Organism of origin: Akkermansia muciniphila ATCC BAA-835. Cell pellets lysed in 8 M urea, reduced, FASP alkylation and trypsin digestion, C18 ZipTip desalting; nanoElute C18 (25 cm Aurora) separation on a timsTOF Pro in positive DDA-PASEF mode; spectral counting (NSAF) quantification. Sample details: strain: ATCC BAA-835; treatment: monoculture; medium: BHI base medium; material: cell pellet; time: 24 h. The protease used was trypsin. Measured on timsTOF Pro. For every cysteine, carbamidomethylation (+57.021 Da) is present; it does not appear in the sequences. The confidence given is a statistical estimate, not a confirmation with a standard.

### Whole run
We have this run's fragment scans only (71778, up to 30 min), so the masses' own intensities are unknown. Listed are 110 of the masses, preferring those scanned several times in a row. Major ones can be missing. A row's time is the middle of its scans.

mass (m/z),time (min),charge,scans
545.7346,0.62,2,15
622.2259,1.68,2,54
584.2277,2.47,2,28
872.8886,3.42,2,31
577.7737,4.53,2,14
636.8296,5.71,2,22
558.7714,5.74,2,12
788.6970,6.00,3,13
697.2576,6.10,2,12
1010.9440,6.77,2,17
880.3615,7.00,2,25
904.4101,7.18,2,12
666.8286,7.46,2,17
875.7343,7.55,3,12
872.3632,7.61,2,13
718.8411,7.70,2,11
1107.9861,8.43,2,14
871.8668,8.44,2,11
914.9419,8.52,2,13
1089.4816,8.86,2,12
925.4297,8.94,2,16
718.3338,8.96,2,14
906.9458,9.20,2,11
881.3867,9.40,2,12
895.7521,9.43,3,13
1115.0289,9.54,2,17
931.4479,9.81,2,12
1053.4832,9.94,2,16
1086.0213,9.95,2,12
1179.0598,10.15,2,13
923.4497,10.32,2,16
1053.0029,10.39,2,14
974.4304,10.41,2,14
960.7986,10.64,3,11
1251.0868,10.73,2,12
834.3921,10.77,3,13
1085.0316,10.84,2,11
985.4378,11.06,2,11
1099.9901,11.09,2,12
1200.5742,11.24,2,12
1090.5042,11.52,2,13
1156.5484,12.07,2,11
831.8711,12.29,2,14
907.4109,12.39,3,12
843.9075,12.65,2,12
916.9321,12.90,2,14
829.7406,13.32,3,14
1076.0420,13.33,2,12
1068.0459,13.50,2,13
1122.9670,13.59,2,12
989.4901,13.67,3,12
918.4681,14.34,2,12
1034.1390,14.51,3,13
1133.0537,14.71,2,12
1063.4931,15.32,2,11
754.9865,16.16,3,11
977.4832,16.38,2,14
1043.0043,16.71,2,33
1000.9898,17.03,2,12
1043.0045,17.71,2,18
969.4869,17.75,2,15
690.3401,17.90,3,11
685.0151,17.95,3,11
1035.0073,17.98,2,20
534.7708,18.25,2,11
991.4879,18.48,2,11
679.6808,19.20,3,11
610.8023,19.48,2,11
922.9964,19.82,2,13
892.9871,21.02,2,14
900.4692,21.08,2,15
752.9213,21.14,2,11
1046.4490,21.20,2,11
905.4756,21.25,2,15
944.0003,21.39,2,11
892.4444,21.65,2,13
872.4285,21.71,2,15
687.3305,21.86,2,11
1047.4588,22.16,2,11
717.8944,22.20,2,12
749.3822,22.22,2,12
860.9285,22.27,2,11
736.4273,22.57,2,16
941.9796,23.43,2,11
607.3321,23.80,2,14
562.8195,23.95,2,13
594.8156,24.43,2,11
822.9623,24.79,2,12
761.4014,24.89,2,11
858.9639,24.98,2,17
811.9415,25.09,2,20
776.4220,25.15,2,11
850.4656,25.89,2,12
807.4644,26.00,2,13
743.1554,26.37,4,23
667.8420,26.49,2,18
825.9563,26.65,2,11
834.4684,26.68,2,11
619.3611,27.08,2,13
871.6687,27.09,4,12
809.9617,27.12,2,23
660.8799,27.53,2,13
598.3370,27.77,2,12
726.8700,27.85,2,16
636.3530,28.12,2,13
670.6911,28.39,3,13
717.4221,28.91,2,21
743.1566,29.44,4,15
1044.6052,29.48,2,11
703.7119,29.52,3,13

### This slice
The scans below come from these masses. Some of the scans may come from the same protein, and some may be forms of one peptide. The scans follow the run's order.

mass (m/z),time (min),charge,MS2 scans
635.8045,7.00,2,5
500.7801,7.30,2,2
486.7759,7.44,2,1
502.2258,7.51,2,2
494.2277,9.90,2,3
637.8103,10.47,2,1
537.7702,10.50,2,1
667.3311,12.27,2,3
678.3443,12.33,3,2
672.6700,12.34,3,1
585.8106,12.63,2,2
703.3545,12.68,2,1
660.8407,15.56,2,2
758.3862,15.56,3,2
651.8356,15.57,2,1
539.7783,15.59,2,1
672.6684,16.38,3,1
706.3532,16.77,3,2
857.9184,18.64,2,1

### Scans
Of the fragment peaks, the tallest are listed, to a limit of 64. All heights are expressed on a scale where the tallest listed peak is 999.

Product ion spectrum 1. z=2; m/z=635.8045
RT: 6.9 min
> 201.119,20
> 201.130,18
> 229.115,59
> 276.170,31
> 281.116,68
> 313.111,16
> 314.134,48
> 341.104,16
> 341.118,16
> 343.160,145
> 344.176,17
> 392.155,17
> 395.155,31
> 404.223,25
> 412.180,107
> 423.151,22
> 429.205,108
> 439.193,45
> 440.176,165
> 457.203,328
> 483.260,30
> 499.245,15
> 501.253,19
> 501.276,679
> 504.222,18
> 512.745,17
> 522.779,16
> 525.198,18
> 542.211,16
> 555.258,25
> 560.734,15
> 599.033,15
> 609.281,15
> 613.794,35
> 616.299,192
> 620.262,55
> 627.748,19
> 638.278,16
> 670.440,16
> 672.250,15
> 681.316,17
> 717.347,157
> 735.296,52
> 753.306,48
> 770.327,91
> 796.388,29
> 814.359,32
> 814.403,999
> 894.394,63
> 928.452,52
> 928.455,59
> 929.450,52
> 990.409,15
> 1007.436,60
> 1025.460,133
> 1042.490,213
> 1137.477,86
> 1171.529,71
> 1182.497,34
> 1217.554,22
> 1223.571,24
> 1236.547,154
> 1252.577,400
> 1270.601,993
Possible sequences:
1. VENNPTDPQTR, secure, 99%
Source protein: Tetratricopeptide repeat protein (Amuc_1443, B2UKZ2)
Peak identities: b2 = 229.115; y2 = 276.170; PTD internal = 314.134; b3 = 343.160; y3 = 404.223; a4 = 429.205; b4-H2O = 439.193; b4-NH3 = 440.176; b4 = 457.203; y4-H2O = 483.260; y4 = 501.276; y9-H2O²⁺ = 512.745; y5 = 616.299; b6-NH3 = 638.278; y6 = 717.347; b7-NH3 = 753.306; b7 = 770.327; y7-H2O = 796.388; y7 = 814.403; y8 = 928.452; y8 isotope = 929.450; y9-NH3 = 1025.460; y9 = 1042.490; y10 = 1171.529; prec = 1270.601

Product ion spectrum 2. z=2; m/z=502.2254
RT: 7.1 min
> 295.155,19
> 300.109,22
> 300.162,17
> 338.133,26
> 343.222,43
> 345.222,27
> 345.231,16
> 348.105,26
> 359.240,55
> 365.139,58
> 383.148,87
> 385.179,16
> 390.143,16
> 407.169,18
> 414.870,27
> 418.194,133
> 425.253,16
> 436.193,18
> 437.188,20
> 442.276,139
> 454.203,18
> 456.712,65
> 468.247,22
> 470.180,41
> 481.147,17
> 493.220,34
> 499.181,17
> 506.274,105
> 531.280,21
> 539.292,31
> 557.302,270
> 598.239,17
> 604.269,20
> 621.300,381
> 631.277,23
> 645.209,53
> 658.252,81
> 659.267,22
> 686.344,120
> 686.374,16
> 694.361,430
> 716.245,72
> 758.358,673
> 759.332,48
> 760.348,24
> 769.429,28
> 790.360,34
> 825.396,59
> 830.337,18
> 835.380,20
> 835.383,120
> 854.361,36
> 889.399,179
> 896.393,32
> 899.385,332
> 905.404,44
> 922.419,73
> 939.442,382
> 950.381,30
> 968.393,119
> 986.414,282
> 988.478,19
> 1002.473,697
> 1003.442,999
Possible sequences:
1. NMHDM(+15.99)ALR, secure, 99%
Source protein: Tetratricopeptide repeat protein (Amuc_1443, B2UKZ2)
Peak identities: y3 = 359.240; b3-H2O = 365.139; b3 = 383.148; y7-H2O²⁺ = 436.193; y4-CH4SO = 442.276; b4-NH3 = 481.147; prec-H2O²⁺ = 493.220; y4 = 506.274; y5-CH4SO = 557.302; y5-NH3 = 604.269; y5 = 621.300; b5 = 645.209; y6-CH4SO = 694.361; b6 = 716.245; y6 = 758.358; y7-CH4SO = 825.396; y7 = 889.399; prec = 1003.442

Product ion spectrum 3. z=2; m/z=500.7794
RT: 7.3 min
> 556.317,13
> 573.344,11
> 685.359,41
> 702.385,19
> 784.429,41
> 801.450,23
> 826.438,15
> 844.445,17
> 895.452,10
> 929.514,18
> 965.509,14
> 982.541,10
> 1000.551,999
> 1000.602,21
Possible sequences:
1. AQVEEIRR, probable, 90%
Source protein: Tetratricopeptide repeat protein (Amuc_1443, B2UKZ2)
Peak identities: y4-NH3 = 556.317; y4 = 573.344; y5-NH3 = 685.359; y5 = 702.385; y6-NH3 = 784.429; y6 = 801.450; b7 = 826.438; y7 = 929.514; prec = 1000.551

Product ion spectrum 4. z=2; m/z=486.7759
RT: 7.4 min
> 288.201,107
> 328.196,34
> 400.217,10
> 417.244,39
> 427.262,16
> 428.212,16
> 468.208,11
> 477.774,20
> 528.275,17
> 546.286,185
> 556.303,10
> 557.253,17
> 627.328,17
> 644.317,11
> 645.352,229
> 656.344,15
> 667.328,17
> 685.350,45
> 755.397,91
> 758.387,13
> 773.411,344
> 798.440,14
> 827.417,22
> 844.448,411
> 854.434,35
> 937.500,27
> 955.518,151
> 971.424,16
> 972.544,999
Possible sequences:
1. KAQVEEIR, secure, 99%
Source protein: Tetratricopeptide repeat protein (Amuc_1443, B2UKZ2)
Peak identities: y2 = 288.201; b3 = 328.196; y3-NH3 = 400.217; y3 = 417.244; b4 = 427.262; AQVE internal = 428.212; prec-H2O²⁺ = 477.774; y4-H2O = 528.275; y4 = 546.286; b5 = 556.303; y5 = 645.352; b6 = 685.350; y6-H2O = 755.397; y6 = 773.411; y7-NH3 = 827.417; y7 = 844.448; prec = 972.544

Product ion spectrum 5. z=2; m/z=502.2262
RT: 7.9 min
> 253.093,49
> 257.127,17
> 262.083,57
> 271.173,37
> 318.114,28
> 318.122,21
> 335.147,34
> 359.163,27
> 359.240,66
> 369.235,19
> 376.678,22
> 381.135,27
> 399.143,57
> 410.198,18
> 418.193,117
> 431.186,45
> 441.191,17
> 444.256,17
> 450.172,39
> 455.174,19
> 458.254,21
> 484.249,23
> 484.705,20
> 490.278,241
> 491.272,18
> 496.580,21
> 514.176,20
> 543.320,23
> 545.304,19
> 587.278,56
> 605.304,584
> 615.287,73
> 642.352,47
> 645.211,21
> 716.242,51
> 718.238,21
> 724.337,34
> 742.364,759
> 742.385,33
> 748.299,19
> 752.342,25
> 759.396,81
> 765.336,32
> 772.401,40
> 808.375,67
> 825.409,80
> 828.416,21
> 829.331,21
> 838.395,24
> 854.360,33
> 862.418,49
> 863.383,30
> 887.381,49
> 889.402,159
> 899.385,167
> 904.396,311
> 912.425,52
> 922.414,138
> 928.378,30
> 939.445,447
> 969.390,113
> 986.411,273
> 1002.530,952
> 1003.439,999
The same precursor as scan 2. A modification may sit on another residue here, which would move the fragments between the two sites. Recurring here: scan 2's b5, b6, y3 and y7.
Possible sequences:
1. NM(+15.99)HDMALR, secure, 99%
Source protein: Tetratricopeptide repeat protein (Amuc_1443, B2UKZ2)
Peak identities: b2 = 262.083; y2-NH3 = 271.173; b3-CH4SO = 335.147; y3 = 359.240; b3-H2O = 381.135; b3 = 399.143; b4-CH4SO = 450.172; y4 = 490.278; b4 = 514.176; y5 = 605.304; b5 = 645.211; b6 = 716.242; y6 = 742.364; b7-CH4SO = 765.336; b7 = 829.331; y7 = 889.402; prec = 1003.439

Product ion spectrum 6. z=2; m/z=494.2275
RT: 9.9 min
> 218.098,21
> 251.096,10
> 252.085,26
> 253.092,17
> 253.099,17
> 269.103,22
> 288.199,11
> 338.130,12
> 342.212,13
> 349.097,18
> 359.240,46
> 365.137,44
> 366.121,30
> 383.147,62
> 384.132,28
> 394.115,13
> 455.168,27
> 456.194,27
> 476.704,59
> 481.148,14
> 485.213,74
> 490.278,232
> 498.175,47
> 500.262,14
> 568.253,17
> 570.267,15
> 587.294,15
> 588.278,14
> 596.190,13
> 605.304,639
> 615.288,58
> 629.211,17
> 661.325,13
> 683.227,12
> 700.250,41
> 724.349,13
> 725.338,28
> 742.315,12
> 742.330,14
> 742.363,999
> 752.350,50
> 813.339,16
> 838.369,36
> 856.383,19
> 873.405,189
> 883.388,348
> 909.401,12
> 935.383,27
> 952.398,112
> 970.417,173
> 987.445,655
Relative to scan 2, this peptide measures about 16.00 Da lighter. The peaks in common include that scan's b3 and y3. Moved by the same mass: that scan's b5 to 629.211, b6 to 700.250, y4 to 490.278, y5 to 605.304, y6 to 742.363.
Possible sequences:
1. NMHDMALR, secure, 99%
Source protein: Tetratricopeptide repeat protein (Amuc_1443, B2UKZ2)
Peak identities: a2 = 218.098; HD internal = 253.092; MH internal = 269.103; y2 = 288.199; y3-NH3 = 342.212; y3 = 359.240; b3-H2O = 365.137; b3-NH3 = 366.121; b3 = 383.147; MHD internal = 384.132; HDMA internal = 455.168; b4-NH3 = 481.148; y4 = 490.278; b4 = 498.175; y5-H2O = 587.294; y5-NH3 = 588.278; y5 = 605.304; b5 = 629.211; b6-NH3 = 683.227; b6 = 700.250; y6-H2O = 724.349; y6-NH3 = 725.338; y6 = 742.363; b7 = 813.339; y7-NH3 = 856.383; y7 = 873.405; prec = 987.445

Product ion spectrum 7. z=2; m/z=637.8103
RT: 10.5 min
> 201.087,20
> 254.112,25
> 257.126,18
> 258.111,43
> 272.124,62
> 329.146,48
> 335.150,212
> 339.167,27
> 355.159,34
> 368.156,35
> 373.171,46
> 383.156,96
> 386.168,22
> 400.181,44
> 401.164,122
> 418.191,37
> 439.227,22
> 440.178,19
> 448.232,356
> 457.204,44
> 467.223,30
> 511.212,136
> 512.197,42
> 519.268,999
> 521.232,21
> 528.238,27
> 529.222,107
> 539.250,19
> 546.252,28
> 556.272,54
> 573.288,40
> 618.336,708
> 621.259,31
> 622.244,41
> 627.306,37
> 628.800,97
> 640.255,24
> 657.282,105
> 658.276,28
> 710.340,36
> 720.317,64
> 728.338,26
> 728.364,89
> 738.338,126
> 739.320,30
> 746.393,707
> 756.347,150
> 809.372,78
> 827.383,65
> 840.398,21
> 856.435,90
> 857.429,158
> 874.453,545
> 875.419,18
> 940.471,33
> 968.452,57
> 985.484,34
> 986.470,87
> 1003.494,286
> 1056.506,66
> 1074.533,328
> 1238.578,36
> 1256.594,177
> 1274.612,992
Possible sequences:
1. EAAEQQVALCR, secure, 99%
Source protein: Tetratricopeptide repeat protein (Amuc_1443, B2UKZ2)
Peak identities: b2 = 201.087; b3-H2O = 254.112; b3 = 272.124; AEQ internal = 329.146; y2 = 335.150; EQQ-H2O internal = 368.156; a4 = 373.171; b4-H2O = 383.156; EQQ internal = 386.168; AAEQ internal = 400.181; b4 = 401.164; y3 = 448.232; AEQQ internal = 457.204; b5-H2O = 511.212; b5-NH3 = 512.197; y4 = 519.268; b5 = 529.222; y10²⁺ = 573.288; y5 = 618.336; prec-H2O²⁺ = 628.800; b6-NH3 = 640.255; b6 = 657.282; b7-H2O = 738.338; b7-NH3 = 739.320; y6 = 746.393; b7 = 756.347; b8-H2O = 809.372; b8 = 827.383; y7-NH3 = 857.429; y7 = 874.453; b9 = 940.471; y8-H2O = 985.484; y8-NH3 = 986.470; y8 = 1003.494; y9 = 1074.533; prec = 1274.612

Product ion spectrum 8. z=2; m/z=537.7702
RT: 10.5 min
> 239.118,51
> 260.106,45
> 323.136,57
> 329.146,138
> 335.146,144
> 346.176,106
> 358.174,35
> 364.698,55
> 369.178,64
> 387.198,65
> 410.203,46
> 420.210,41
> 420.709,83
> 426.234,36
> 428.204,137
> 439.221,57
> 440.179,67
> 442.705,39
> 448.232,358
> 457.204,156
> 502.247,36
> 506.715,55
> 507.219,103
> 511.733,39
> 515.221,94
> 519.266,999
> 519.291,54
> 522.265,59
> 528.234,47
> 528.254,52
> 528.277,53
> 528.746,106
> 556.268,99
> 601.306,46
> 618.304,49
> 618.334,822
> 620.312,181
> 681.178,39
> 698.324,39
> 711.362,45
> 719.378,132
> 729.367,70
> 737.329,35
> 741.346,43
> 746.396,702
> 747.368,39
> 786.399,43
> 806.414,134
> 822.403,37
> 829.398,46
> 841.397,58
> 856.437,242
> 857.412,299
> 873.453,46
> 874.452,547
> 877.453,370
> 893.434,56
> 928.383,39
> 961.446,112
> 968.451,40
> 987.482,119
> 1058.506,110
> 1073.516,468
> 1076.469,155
Compared with scan 7, the neutral mass is about 200.08 Da lighter. Shared peaks include that scan's y2, y3, y4, y5, y6 and y7. Shifted by that mass: scan 7's b5 to 329.146 (b3 here), b6 to 457.204 (b4 here), b7 to 556.268 (b5 here).
Possible sequences:
1. AEQQVALCR, secure, 99%
Source protein: Tetratricopeptide repeat protein (Amuc_1443, B2UKZ2)
Peak identities: b3 = 329.146; y2 = 335.146; b4-NH3 = 440.179; y3 = 448.232; b4 = 457.204; y8²⁺ = 502.247; y4 = 519.266; a5 = 528.277; b5 = 556.268; y5-NH3 = 601.306; y5 = 618.334; y6-NH3 = 729.367; y6 = 746.396; y7-NH3 = 857.412; y7 = 874.452

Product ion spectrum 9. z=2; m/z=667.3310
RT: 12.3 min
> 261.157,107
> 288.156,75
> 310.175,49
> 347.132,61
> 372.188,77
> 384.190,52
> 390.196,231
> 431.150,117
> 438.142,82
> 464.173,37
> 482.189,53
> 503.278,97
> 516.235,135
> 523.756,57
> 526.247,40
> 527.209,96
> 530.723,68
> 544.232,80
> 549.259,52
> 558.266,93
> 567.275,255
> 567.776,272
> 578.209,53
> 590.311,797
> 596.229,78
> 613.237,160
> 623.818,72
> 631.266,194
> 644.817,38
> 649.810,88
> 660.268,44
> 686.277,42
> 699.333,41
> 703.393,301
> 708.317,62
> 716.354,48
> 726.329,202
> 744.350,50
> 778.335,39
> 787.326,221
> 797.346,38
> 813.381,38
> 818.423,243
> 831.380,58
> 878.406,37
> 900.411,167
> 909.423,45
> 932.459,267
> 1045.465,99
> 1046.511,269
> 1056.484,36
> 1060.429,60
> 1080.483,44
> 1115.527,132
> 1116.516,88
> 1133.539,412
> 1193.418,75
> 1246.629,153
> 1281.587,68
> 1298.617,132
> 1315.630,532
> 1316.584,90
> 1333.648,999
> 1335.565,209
Possible sequences:
1. SLSNNDISLENK, secure, 99%
Source protein: Tetratricopeptide repeat protein (Amuc_1443, B2UKZ2)
Peak identities: y2 = 261.157; b3 = 288.156; y3-H2O = 372.188; b4-H2O = 384.190; y3 = 390.196; SNND internal = 431.150; y4 = 503.278; b5 = 516.235; y9²⁺ = 523.756; y10-H2O²⁺ = 558.266; y10²⁺ = 567.275; y10²⁺ isotope = 567.776; y5 = 590.311; y11²⁺ = 623.818; b6 = 631.266; y6 = 703.393; a7 = 716.354; b7-H2O = 726.329; b7 = 744.350; b8-H2O = 813.381; y7 = 818.423; b8 = 831.380; y8 = 932.459; y9 = 1046.511; b10-NH3 = 1056.484; y10-H2O = 1115.527; y10-NH3 = 1116.516; y10 = 1133.539; y11 = 1246.629; prec = 1333.648

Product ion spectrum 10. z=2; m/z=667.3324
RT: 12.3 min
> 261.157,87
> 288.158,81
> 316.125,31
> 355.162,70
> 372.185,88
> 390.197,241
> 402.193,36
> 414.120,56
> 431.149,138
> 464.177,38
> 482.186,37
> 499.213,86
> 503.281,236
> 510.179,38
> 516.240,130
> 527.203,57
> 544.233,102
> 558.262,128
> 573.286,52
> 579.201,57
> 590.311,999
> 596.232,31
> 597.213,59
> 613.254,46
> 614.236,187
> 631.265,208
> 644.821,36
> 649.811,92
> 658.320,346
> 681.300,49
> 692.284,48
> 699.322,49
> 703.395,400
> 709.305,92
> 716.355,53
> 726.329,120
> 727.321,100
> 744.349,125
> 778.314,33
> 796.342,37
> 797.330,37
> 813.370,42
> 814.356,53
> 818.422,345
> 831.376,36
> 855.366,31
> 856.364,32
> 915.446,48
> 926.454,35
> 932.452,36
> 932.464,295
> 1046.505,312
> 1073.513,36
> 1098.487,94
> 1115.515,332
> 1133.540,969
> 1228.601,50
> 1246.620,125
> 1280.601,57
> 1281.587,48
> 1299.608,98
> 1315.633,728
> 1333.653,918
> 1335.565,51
The same precursor as scan 9 and at about the same time. Shared peaks include that scan's y4, y5, y6, y7, y8, y9, y10 and y11.
Possible sequences:
1. SLSNNDISLENK, secure, 99%
Source protein: Tetratricopeptide repeat protein (Amuc_1443, B2UKZ2)
Peak identities: y2 = 261.157; b3 = 288.158; SNN internal = 316.125; y3-H2O = 372.185; y3 = 390.197; b4 = 402.193; SNND internal = 431.149; b5-NH3 = 499.213; y4 = 503.281; b5 = 516.240; y10-H2O²⁺ = 558.262; y5-NH3 = 573.286; y5 = 590.311; b6-H2O = 613.254; b6-NH3 = 614.236; b6 = 631.265; prec-H2O²⁺ = 658.320; y6 = 703.395; a7 = 716.355; b7-NH3 = 727.321; b7 = 744.349; b8-H2O = 813.370; b8-NH3 = 814.356; y7 = 818.422; b8 = 831.376; y8-NH3 = 915.446; b9-H2O = 926.454; y8 = 932.464; y9 = 1046.505; b10 = 1073.513; y10 = 1133.540; y11-H2O = 1228.601; y11 = 1246.620; prec = 1333.653

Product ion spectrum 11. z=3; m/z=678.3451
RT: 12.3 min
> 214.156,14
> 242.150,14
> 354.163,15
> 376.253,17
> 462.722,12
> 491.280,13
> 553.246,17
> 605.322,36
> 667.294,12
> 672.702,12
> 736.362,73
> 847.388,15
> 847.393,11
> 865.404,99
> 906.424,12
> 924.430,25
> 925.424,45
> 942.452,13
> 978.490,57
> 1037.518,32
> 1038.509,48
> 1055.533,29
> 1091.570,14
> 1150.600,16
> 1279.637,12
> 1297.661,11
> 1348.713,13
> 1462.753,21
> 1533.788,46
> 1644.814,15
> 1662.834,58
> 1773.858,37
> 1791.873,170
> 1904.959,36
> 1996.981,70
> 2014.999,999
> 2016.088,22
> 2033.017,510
Possible sequences:
1. QLEEANKELIEMNDTKK, secure, 99%
Source protein: Tetratricopeptide repeat protein (Amuc_1443, B2UKZ2)
Peak identities: a2 = 214.156; b2 = 242.150; b3-NH3 = 354.163; y3 = 376.253; b8-H2O²⁺ = 462.722; y4 = 491.280; y5 = 605.322; y6 = 736.362; y7-H2O = 847.393; y7 = 865.404; b8-NH3 = 925.424; b8 = 942.452; y8 = 978.490; b9-H2O = 1037.518; b9-NH3 = 1038.509; b9 = 1055.533; y9 = 1091.570; b10-H2O = 1150.600; b11-H2O = 1279.637; b11 = 1297.661; y11 = 1348.713; y12 = 1462.753; y13 = 1533.788; y14-H2O = 1644.814; y14 = 1662.834; y15-H2O = 1773.858; y15 = 1791.873; y16 = 1904.959; prec = 2033.017

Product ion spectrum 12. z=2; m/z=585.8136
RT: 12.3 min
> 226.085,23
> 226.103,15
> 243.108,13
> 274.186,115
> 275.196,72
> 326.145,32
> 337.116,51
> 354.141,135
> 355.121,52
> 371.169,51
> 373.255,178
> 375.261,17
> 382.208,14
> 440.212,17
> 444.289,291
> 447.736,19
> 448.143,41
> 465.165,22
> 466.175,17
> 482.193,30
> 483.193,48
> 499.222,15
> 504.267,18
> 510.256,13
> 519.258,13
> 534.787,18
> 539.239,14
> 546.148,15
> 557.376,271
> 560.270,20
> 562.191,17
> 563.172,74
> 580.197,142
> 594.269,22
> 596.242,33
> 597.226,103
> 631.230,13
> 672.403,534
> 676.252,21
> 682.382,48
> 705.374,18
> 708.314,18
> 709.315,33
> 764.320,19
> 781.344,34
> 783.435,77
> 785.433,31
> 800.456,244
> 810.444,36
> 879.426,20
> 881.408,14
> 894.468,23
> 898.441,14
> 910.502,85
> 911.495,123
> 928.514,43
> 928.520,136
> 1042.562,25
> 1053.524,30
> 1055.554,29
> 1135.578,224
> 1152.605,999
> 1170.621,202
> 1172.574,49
Possible sequences:
1. QNQQDLAVVR, secure, 99%
Source protein: Tetratricopeptide repeat protein (Amuc_1443, B2UKZ2)
Peak identities: b2 = 243.108; y2 = 274.186; b3-NH3 = 354.141; b3 = 371.169; y3 = 373.255; y4 = 444.289; b4 = 499.222; y5 = 557.376; b5-H2O = 596.242; b5-NH3 = 597.226; y6 = 672.403; b7-NH3 = 781.344; y7-NH3 = 783.435; y7 = 800.456; b8-H2O = 879.426; y8-H2O = 910.502; y8-NH3 = 911.495; y8 = 928.520; y9 = 1042.562; prec = 1170.621

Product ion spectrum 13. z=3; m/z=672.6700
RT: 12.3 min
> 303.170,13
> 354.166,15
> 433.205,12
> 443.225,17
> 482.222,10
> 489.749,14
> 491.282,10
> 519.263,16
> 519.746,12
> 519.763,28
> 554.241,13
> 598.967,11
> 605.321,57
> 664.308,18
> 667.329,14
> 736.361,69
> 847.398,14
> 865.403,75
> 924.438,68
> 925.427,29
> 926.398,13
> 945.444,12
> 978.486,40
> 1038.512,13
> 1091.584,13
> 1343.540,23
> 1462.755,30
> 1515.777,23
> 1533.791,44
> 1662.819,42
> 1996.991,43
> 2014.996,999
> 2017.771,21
Relative to scan 11, the neutral mass is about 17.03 Da lighter. The peaks in common include that scan's y5, y6, y7, y8, y9, y12, y13 and y14. Moved by the same mass: scan 11's b8 to 925.427, b9 to 1038.512.
Possible sequences:
1. (-17.03)-QLEEANKELIEMNDTKK, secure, 99%
Source protein: Tetratricopeptide repeat protein (Amuc_1443, B2UKZ2)
Peak identities: y5²⁺ = 303.170; b3 = 354.166; y7²⁺ = 433.205; EANK internal = 443.225; y8²⁺ = 489.749; y4 = 491.282; b9²⁺ = 519.763; b5 = 554.241; y5 = 605.321; y6 = 736.361; y7-H2O = 847.398; y7 = 865.403; b8 = 925.427; y8 = 978.486; b9 = 1038.512; y9 = 1091.584; y12 = 1462.755; y13-H2O = 1515.777; y13 = 1533.791; y14 = 1662.819

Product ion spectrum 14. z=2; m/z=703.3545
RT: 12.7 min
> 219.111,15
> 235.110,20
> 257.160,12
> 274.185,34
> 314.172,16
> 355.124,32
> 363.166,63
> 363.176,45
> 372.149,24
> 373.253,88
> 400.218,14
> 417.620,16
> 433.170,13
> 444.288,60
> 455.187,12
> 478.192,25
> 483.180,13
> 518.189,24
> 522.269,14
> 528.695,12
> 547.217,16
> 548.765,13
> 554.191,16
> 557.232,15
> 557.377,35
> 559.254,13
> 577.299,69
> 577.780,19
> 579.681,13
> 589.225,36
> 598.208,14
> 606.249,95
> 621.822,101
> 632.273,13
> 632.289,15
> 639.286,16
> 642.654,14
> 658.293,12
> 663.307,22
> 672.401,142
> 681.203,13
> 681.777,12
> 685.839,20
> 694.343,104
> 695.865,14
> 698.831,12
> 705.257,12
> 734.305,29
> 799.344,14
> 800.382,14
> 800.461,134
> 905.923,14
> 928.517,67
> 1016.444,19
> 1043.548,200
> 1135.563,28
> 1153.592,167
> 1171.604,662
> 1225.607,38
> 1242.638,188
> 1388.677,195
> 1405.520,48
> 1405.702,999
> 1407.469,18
Relative to scan 12, this peptide measures about 235.08 Da heavier. Recurring here: scan 12's y2, y3, y4, y5, y6, y7 and y8. Moved by the same mass: scan 12's b2 to 478.192 (b4 here), b3 to 606.249 (b5 here), b4 to 734.305 (b6 here).
Possible sequences:
1. YAQN(+0.98)QQDLAVVR, secure, 99%
Source protein: Tetratricopeptide repeat protein (Amuc_1443, B2UKZ2)
Peak identities: b2 = 235.110; y2-NH3 = 257.160; y2 = 274.185; b3 = 363.166; QN(+0.98)Q internal = 372.149; y3 = 373.253; y4 = 444.288; b4 = 478.192; y9²⁺ = 522.269; y5 = 557.377; y10-H2O²⁺ = 577.299; b5-NH3 = 589.225; b5 = 606.249; y11²⁺ = 621.822; y6 = 672.401; prec-H2O²⁺ = 694.343; b6 = 734.305; y7 = 800.461; y8 = 928.517; y9 = 1043.548; y10-H2O = 1153.592; y10 = 1171.604; y11-NH3 = 1225.607; y11 = 1242.638; prec = 1405.702

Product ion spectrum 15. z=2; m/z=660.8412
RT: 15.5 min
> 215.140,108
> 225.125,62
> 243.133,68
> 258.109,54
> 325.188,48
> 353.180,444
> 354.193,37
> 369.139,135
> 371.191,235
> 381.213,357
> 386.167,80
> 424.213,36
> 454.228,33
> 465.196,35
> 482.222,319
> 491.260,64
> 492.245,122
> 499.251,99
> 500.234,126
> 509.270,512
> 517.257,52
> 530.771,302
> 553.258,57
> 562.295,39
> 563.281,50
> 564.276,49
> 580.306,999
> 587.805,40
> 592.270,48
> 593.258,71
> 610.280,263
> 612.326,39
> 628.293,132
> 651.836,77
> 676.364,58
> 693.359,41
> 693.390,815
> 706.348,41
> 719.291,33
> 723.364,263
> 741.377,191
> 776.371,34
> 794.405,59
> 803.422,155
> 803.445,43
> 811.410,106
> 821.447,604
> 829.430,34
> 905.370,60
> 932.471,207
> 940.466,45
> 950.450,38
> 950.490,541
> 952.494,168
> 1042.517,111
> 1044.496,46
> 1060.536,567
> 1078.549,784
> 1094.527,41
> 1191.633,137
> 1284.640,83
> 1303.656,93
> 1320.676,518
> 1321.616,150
Possible sequences:
1. ELQEQLAQFSK, secure, 99%
Source protein: Tetratricopeptide repeat protein (Amuc_1443, B2UKZ2)
Peak identities: a2 = 215.140; b2-H2O = 225.125; b2 = 243.133; QE internal = 258.109; b3-H2O = 353.180; b3 = 371.191; y3 = 381.213; QEQ internal = 386.167; b4-H2O = 482.222; y4-H2O = 491.260; y4-NH3 = 492.245; LQEQ internal = 499.251; b4 = 500.234; y4 = 509.270; y9-H2O²⁺ = 530.771; y5-H2O = 562.295; y5-NH3 = 563.281; y5 = 580.306; y10-NH3²⁺ = 587.805; b5-H2O = 610.280; b5 = 628.293; prec-H2O²⁺ = 651.836; y6-NH3 = 676.364; y6 = 693.390; b6-H2O = 723.364; b6 = 741.377; b7-H2O = 794.405; y7-H2O = 803.445; y7 = 821.447; b8 = 940.466; y8 = 950.490; y9-H2O = 1060.536; y9 = 1078.549; y10 = 1191.633; prec = 1320.676

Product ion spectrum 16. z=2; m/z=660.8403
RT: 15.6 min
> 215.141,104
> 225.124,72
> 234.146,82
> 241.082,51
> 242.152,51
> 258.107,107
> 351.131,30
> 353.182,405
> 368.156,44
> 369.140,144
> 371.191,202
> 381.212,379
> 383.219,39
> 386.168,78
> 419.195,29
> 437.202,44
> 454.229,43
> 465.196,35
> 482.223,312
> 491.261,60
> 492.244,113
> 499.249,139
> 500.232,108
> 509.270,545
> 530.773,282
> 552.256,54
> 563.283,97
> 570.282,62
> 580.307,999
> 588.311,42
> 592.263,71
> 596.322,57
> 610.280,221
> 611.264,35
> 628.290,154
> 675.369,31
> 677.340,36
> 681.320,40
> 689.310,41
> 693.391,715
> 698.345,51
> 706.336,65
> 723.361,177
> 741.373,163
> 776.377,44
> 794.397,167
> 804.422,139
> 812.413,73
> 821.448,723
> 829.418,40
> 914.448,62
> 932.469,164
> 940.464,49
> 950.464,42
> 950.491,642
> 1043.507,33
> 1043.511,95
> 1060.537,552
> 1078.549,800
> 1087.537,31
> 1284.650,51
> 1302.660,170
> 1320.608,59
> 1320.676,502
The same precursor as scan 15 and at about the same time. The peaks in common include that scan's b8, y3, y4, y5, y6, y7, y8 and y9.
Possible sequences:
1. ELQEQLAQFSK, secure, 99%
Source protein: Tetratricopeptide repeat protein (Amuc_1443, B2UKZ2)
Peak identities: a2 = 215.141; b2-H2O = 225.124; y2 = 234.146; QE internal = 258.107; b3-H2O = 353.182; QEQ-H2O internal = 368.156; b3 = 371.191; y3 = 381.212; QEQ internal = 386.168; b4-H2O = 482.223; y4-H2O = 491.261; y4-NH3 = 492.244; LQEQ internal = 499.249; b4 = 500.232; y4 = 509.270; y9-H2O²⁺ = 530.773; y5-NH3 = 563.283; y5 = 580.307; y10²⁺ = 596.322; b5-H2O = 610.280; b5-NH3 = 611.264; b5 = 628.290; y6 = 693.391; b6-H2O = 723.361; b6 = 741.373; b7-H2O = 794.397; y7-NH3 = 804.422; b7 = 812.413; y7 = 821.448; b8 = 940.464; y8 = 950.491; y9-H2O = 1060.537; y9 = 1078.549; b9 = 1087.537; prec = 1320.676

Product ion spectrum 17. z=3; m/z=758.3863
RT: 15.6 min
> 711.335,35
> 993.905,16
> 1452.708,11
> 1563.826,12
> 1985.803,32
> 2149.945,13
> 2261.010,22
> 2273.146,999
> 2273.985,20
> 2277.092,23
Possible sequences:
1. RAAAEPDNKELQEQLAQFSK, uncertain, 60%
Source protein: Tetratricopeptide repeat protein (Amuc_1443, B2UKZ2), if the peptide is right
Peak identities: b7 = 711.335; b13 = 1452.708; prec = 2273.146

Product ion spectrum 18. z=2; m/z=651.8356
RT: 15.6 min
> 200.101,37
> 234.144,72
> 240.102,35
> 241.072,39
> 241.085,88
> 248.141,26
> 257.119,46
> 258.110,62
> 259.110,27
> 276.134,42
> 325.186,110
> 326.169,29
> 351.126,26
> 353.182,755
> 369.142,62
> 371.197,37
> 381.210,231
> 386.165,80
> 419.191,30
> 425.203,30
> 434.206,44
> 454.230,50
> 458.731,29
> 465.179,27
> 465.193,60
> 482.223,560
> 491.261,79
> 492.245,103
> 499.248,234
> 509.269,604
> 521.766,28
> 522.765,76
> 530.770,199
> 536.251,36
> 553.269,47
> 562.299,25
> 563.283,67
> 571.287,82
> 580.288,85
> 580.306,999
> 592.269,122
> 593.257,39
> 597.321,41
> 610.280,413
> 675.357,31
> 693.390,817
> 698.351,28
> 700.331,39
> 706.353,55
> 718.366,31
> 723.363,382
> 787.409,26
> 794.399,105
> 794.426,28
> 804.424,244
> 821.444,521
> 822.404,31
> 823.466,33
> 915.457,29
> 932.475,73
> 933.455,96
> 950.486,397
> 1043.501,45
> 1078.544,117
Compared with scan 16, this peptide measures about 18.01 Da lighter. Recurring here: scan 16's y2, y3, y4, y5, y6, y7, y8 and y9. Shifted by that mass: scan 16's b3 to 353.182, b4 to 482.223, b5 to 610.280, b6 to 723.363, b7 to 794.399.
Possible sequences:
1. (-18.01)-ELQEQLAQFSK, favoured, 75%
Source protein: Tetratricopeptide repeat protein (Amuc_1443, B2UKZ2), if the peptide is right
Peak identities: AQ internal = 200.101; y2 = 234.144; QF internal = 276.134; a3 = 325.186; b3 = 353.182; y3 = 381.210; QEQ internal = 386.165; a4 = 454.230; b4-NH3 = 465.193; b4 = 482.223; y4-H2O = 491.261; y4-NH3 = 492.245; LQEQ internal = 499.248; y4 = 509.269; y9-H2O²⁺ = 530.770; y5-H2O = 562.299; y5-NH3 = 563.283; y5 = 580.306; b5-H2O = 592.269; b5-NH3 = 593.257; b5 = 610.280; y6 = 693.390; b6 = 723.363; b7 = 794.399; y7-NH3 = 804.424; y7 = 821.444; y8-H2O = 932.475; y8-NH3 = 933.455; y8 = 950.486; y9 = 1078.544

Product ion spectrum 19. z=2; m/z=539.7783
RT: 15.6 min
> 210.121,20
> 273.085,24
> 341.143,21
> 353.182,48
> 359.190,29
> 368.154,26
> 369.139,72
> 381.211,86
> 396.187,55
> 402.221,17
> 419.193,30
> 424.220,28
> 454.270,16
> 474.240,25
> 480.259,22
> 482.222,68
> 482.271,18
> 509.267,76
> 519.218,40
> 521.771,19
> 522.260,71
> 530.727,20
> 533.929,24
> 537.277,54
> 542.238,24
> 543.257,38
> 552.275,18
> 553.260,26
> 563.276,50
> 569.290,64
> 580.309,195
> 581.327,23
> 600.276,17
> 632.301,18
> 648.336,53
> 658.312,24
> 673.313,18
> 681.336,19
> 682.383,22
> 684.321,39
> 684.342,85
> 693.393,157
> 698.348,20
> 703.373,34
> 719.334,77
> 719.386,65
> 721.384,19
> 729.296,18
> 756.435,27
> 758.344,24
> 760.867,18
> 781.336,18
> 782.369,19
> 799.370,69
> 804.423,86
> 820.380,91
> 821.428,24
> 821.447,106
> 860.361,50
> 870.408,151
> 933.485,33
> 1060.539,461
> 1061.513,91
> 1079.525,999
Against scan 16, the neutral mass is about 242.12 Da lighter. Shared peaks include scan 16's y3, y4, y5, y6 and y7. Moved by the same mass: that scan's b8 to 698.348 (b6 here).
Possible sequences:
1. QEQLAQFSK, secure, 99%
Source protein: Tetratricopeptide repeat protein (Amuc_1443, B2UKZ2)
Peak identities: b3-H2O = 368.154; b3-NH3 = 369.139; y3 = 381.211; y7-H2O²⁺ = 402.221; b4-NH3 = 482.222; y4 = 509.267; b5-H2O = 552.275; b5-NH3 = 553.260; y5-NH3 = 563.276; y5 = 580.309; y6 = 693.393; b6 = 698.348; y7-NH3 = 804.423; y7 = 821.447

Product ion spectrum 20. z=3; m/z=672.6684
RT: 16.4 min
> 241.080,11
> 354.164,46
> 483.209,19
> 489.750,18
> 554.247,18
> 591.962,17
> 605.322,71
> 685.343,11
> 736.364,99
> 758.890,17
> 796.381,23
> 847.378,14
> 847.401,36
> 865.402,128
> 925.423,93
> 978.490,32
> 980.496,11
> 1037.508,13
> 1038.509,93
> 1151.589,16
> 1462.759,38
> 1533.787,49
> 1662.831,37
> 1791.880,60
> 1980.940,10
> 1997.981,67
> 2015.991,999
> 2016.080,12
Same precursor as scan 13, but 4 min later. Shared peaks include scan 13's y5, y6, y7, y8, y8²⁺, y12, y13 and y14.
Possible sequences:
1. (-17.03)-QLEEANKELIEMNDTKK, secure, 99%
Source protein: Tetratricopeptide repeat protein (Amuc_1443, B2UKZ2)
Peak identities: b3 = 354.164; b4 = 483.209; y8²⁺ = 489.750; b5 = 554.247; y5 = 605.322; y6 = 736.364; y13-NH3²⁺ = 758.890; b7 = 796.381; y7-H2O = 847.401; y7 = 865.402; b8 = 925.423; y8 = 978.490; b9 = 1038.509; b10 = 1151.589; y12 = 1462.759; y13 = 1533.787; y14 = 1662.831; y15 = 1791.880; prec = 2015.991

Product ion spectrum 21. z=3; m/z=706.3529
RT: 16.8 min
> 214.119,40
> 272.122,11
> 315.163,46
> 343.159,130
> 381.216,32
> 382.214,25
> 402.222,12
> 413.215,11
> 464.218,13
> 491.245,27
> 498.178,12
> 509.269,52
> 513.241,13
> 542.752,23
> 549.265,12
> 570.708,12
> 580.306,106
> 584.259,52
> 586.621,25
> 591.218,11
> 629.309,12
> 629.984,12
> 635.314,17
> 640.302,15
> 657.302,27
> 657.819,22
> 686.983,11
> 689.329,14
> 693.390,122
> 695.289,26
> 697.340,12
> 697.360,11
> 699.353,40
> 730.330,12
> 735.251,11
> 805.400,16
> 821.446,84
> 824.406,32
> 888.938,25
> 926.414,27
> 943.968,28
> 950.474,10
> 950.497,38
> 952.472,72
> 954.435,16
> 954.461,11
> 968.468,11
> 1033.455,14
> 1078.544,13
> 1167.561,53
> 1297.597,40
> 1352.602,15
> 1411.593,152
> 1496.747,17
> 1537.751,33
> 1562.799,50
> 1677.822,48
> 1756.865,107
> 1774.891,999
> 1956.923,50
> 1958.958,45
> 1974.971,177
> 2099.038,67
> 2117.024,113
Compared with scan 15, this peptide measures about 796.37 Da heavier. Shared peaks include that scan's y3, y4, y5, y6, y7, y8 and y9. Moved by the same mass: scan 15's b3 to 1167.561 (b11 here), b6 to 1537.751 (b14 here).
Possible sequences:
1. AAAEPDNKELQEQLAQFSK, secure, 99%
Source protein: Tetratricopeptide repeat protein (Amuc_1443, B2UKZ2)
Peak identities: b3 = 214.119; AAE internal = 272.122; a4 = 315.163; b4 = 343.159; y3 = 381.216; y7-H2O²⁺ = 402.222; y4 = 509.269; y5 = 580.306; y16³⁺ = 635.314; b12-NH3²⁺ = 640.302; y6 = 693.390; y7 = 821.446; b9 = 926.414; y16-NH3²⁺ = 943.968; y8 = 950.497; y16²⁺ = 952.472; y9 = 1078.544; b11 = 1167.561; b14 = 1537.751; y13 = 1562.799; y14 = 1677.822; y15-H2O = 1756.865; y15 = 1774.891; y17 = 1974.971

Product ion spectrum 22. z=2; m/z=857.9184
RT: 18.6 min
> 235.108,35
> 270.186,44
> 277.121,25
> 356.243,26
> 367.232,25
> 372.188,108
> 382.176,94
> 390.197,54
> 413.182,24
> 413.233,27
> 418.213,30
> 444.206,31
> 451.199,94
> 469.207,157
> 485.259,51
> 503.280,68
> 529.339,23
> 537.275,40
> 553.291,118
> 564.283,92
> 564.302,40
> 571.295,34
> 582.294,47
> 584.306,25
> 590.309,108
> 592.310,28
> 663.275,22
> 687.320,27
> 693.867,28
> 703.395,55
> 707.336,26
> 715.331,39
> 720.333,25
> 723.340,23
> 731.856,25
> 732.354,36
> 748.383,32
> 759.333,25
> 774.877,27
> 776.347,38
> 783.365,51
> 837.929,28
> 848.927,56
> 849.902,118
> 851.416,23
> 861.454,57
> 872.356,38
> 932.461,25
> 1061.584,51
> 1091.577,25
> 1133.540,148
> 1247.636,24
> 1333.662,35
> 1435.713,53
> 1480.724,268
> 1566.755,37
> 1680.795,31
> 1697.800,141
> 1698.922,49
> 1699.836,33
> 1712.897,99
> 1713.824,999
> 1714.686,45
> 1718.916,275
Relative to scan 10, this peptide measures about 381.17 Da heavier. Recurring here: scan 10's y3, y4, y5, y6, y8 and y10. Moved by the same mass: that scan's b4 to 783.365 (b7 here).
Possible sequences:
1. YAFSLSNNDISLENK, secure, 99%
Source protein: Tetratricopeptide repeat protein (Amuc_1443, B2UKZ2)
Peak identities: b2 = 235.108; y3-H2O = 372.188; b3 = 382.176; y3 = 390.197; SLEN internal = 444.206; b4-H2O = 451.199; b4 = 469.207; y4 = 503.280; b5-H2O = 564.283; b5 = 582.294; y5 = 590.309; y6 = 703.395; y13-H2O²⁺ = 731.856; y13-NH3²⁺ = 732.354; b7 = 783.365; y8 = 932.461; y10 = 1133.540; y12 = 1333.662; y13 = 1480.724

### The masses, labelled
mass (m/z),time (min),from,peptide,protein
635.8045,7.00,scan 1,VENNPTDPQTR,Tetratricopeptide repeat protein (B2UKZ2)
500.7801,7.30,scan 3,AQVEEIRR,Tetratricopeptide repeat protein (B2UKZ2)
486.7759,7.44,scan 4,KAQVEEIR,Tetratricopeptide repeat protein (B2UKZ2)
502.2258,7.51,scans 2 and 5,NMHDM(+15.99)ALR,Tetratricopeptide repeat protein (B2UKZ2)
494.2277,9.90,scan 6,NMHDMALR,Tetratricopeptide repeat protein (B2UKZ2)
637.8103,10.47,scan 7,EAAEQQVALCR,Tetratricopeptide repeat protein (B2UKZ2)
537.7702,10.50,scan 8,AEQQVALCR,Tetratricopeptide repeat protein (B2UKZ2)
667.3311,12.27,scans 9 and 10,SLSNNDISLENK,Tetratricopeptide repeat protein (B2UKZ2)
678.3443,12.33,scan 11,QLEEANKELIEMNDTKK,Tetratricopeptide repeat protein (B2UKZ2)
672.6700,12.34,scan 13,(-17.03)-QLEEANKELIEMNDTKK,Tetratricopeptide repeat protein (B2UKZ2)
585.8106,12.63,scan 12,QNQQDLAVVR,Tetratricopeptide repeat protein (B2UKZ2)
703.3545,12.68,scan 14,YAQN(+0.98)QQDLAVVR,Tetratricopeptide repeat protein (B2UKZ2)
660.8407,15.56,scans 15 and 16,ELQEQLAQFSK,Tetratricopeptide repeat protein (B2UKZ2)
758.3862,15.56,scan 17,RAAAEPDNKELQEQLAQFSK (uncertain),"Tetratricopeptide repeat protein (B2UKZ2), if the peptide is right"
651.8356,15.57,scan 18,(-18.01)-ELQEQLAQFSK (uncertain),"Tetratricopeptide repeat protein (B2UKZ2), if the peptide is right"
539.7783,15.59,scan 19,QEQLAQFSK,Tetratricopeptide repeat protein (B2UKZ2)
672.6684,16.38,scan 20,(-17.03)-QLEEANKELIEMNDTKK,Tetratricopeptide repeat protein (B2UKZ2)
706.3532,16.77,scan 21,AAAEPDNKELQEQLAQFSK,Tetratricopeptide repeat protein (B2UKZ2)
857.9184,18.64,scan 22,YAFSLSNNDISLENK,Tetratricopeptide repeat protein (B2UKZ2)

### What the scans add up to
- Scans 1, 2, 3, 4, 5, 6, 7, 8, 9, 10, 11, 12, 13, 14, 15, 16, 19, 20, 21 and 22: 14 peptides of Tetratricopeptide repeat protein (Amuc_1443, B2UKZ2). These scans cover residues 237-248, 269-283, 293-301, 303-332, 335-345 and 390-414 of its 460 residues. Scans 17 and 18 may belong here too.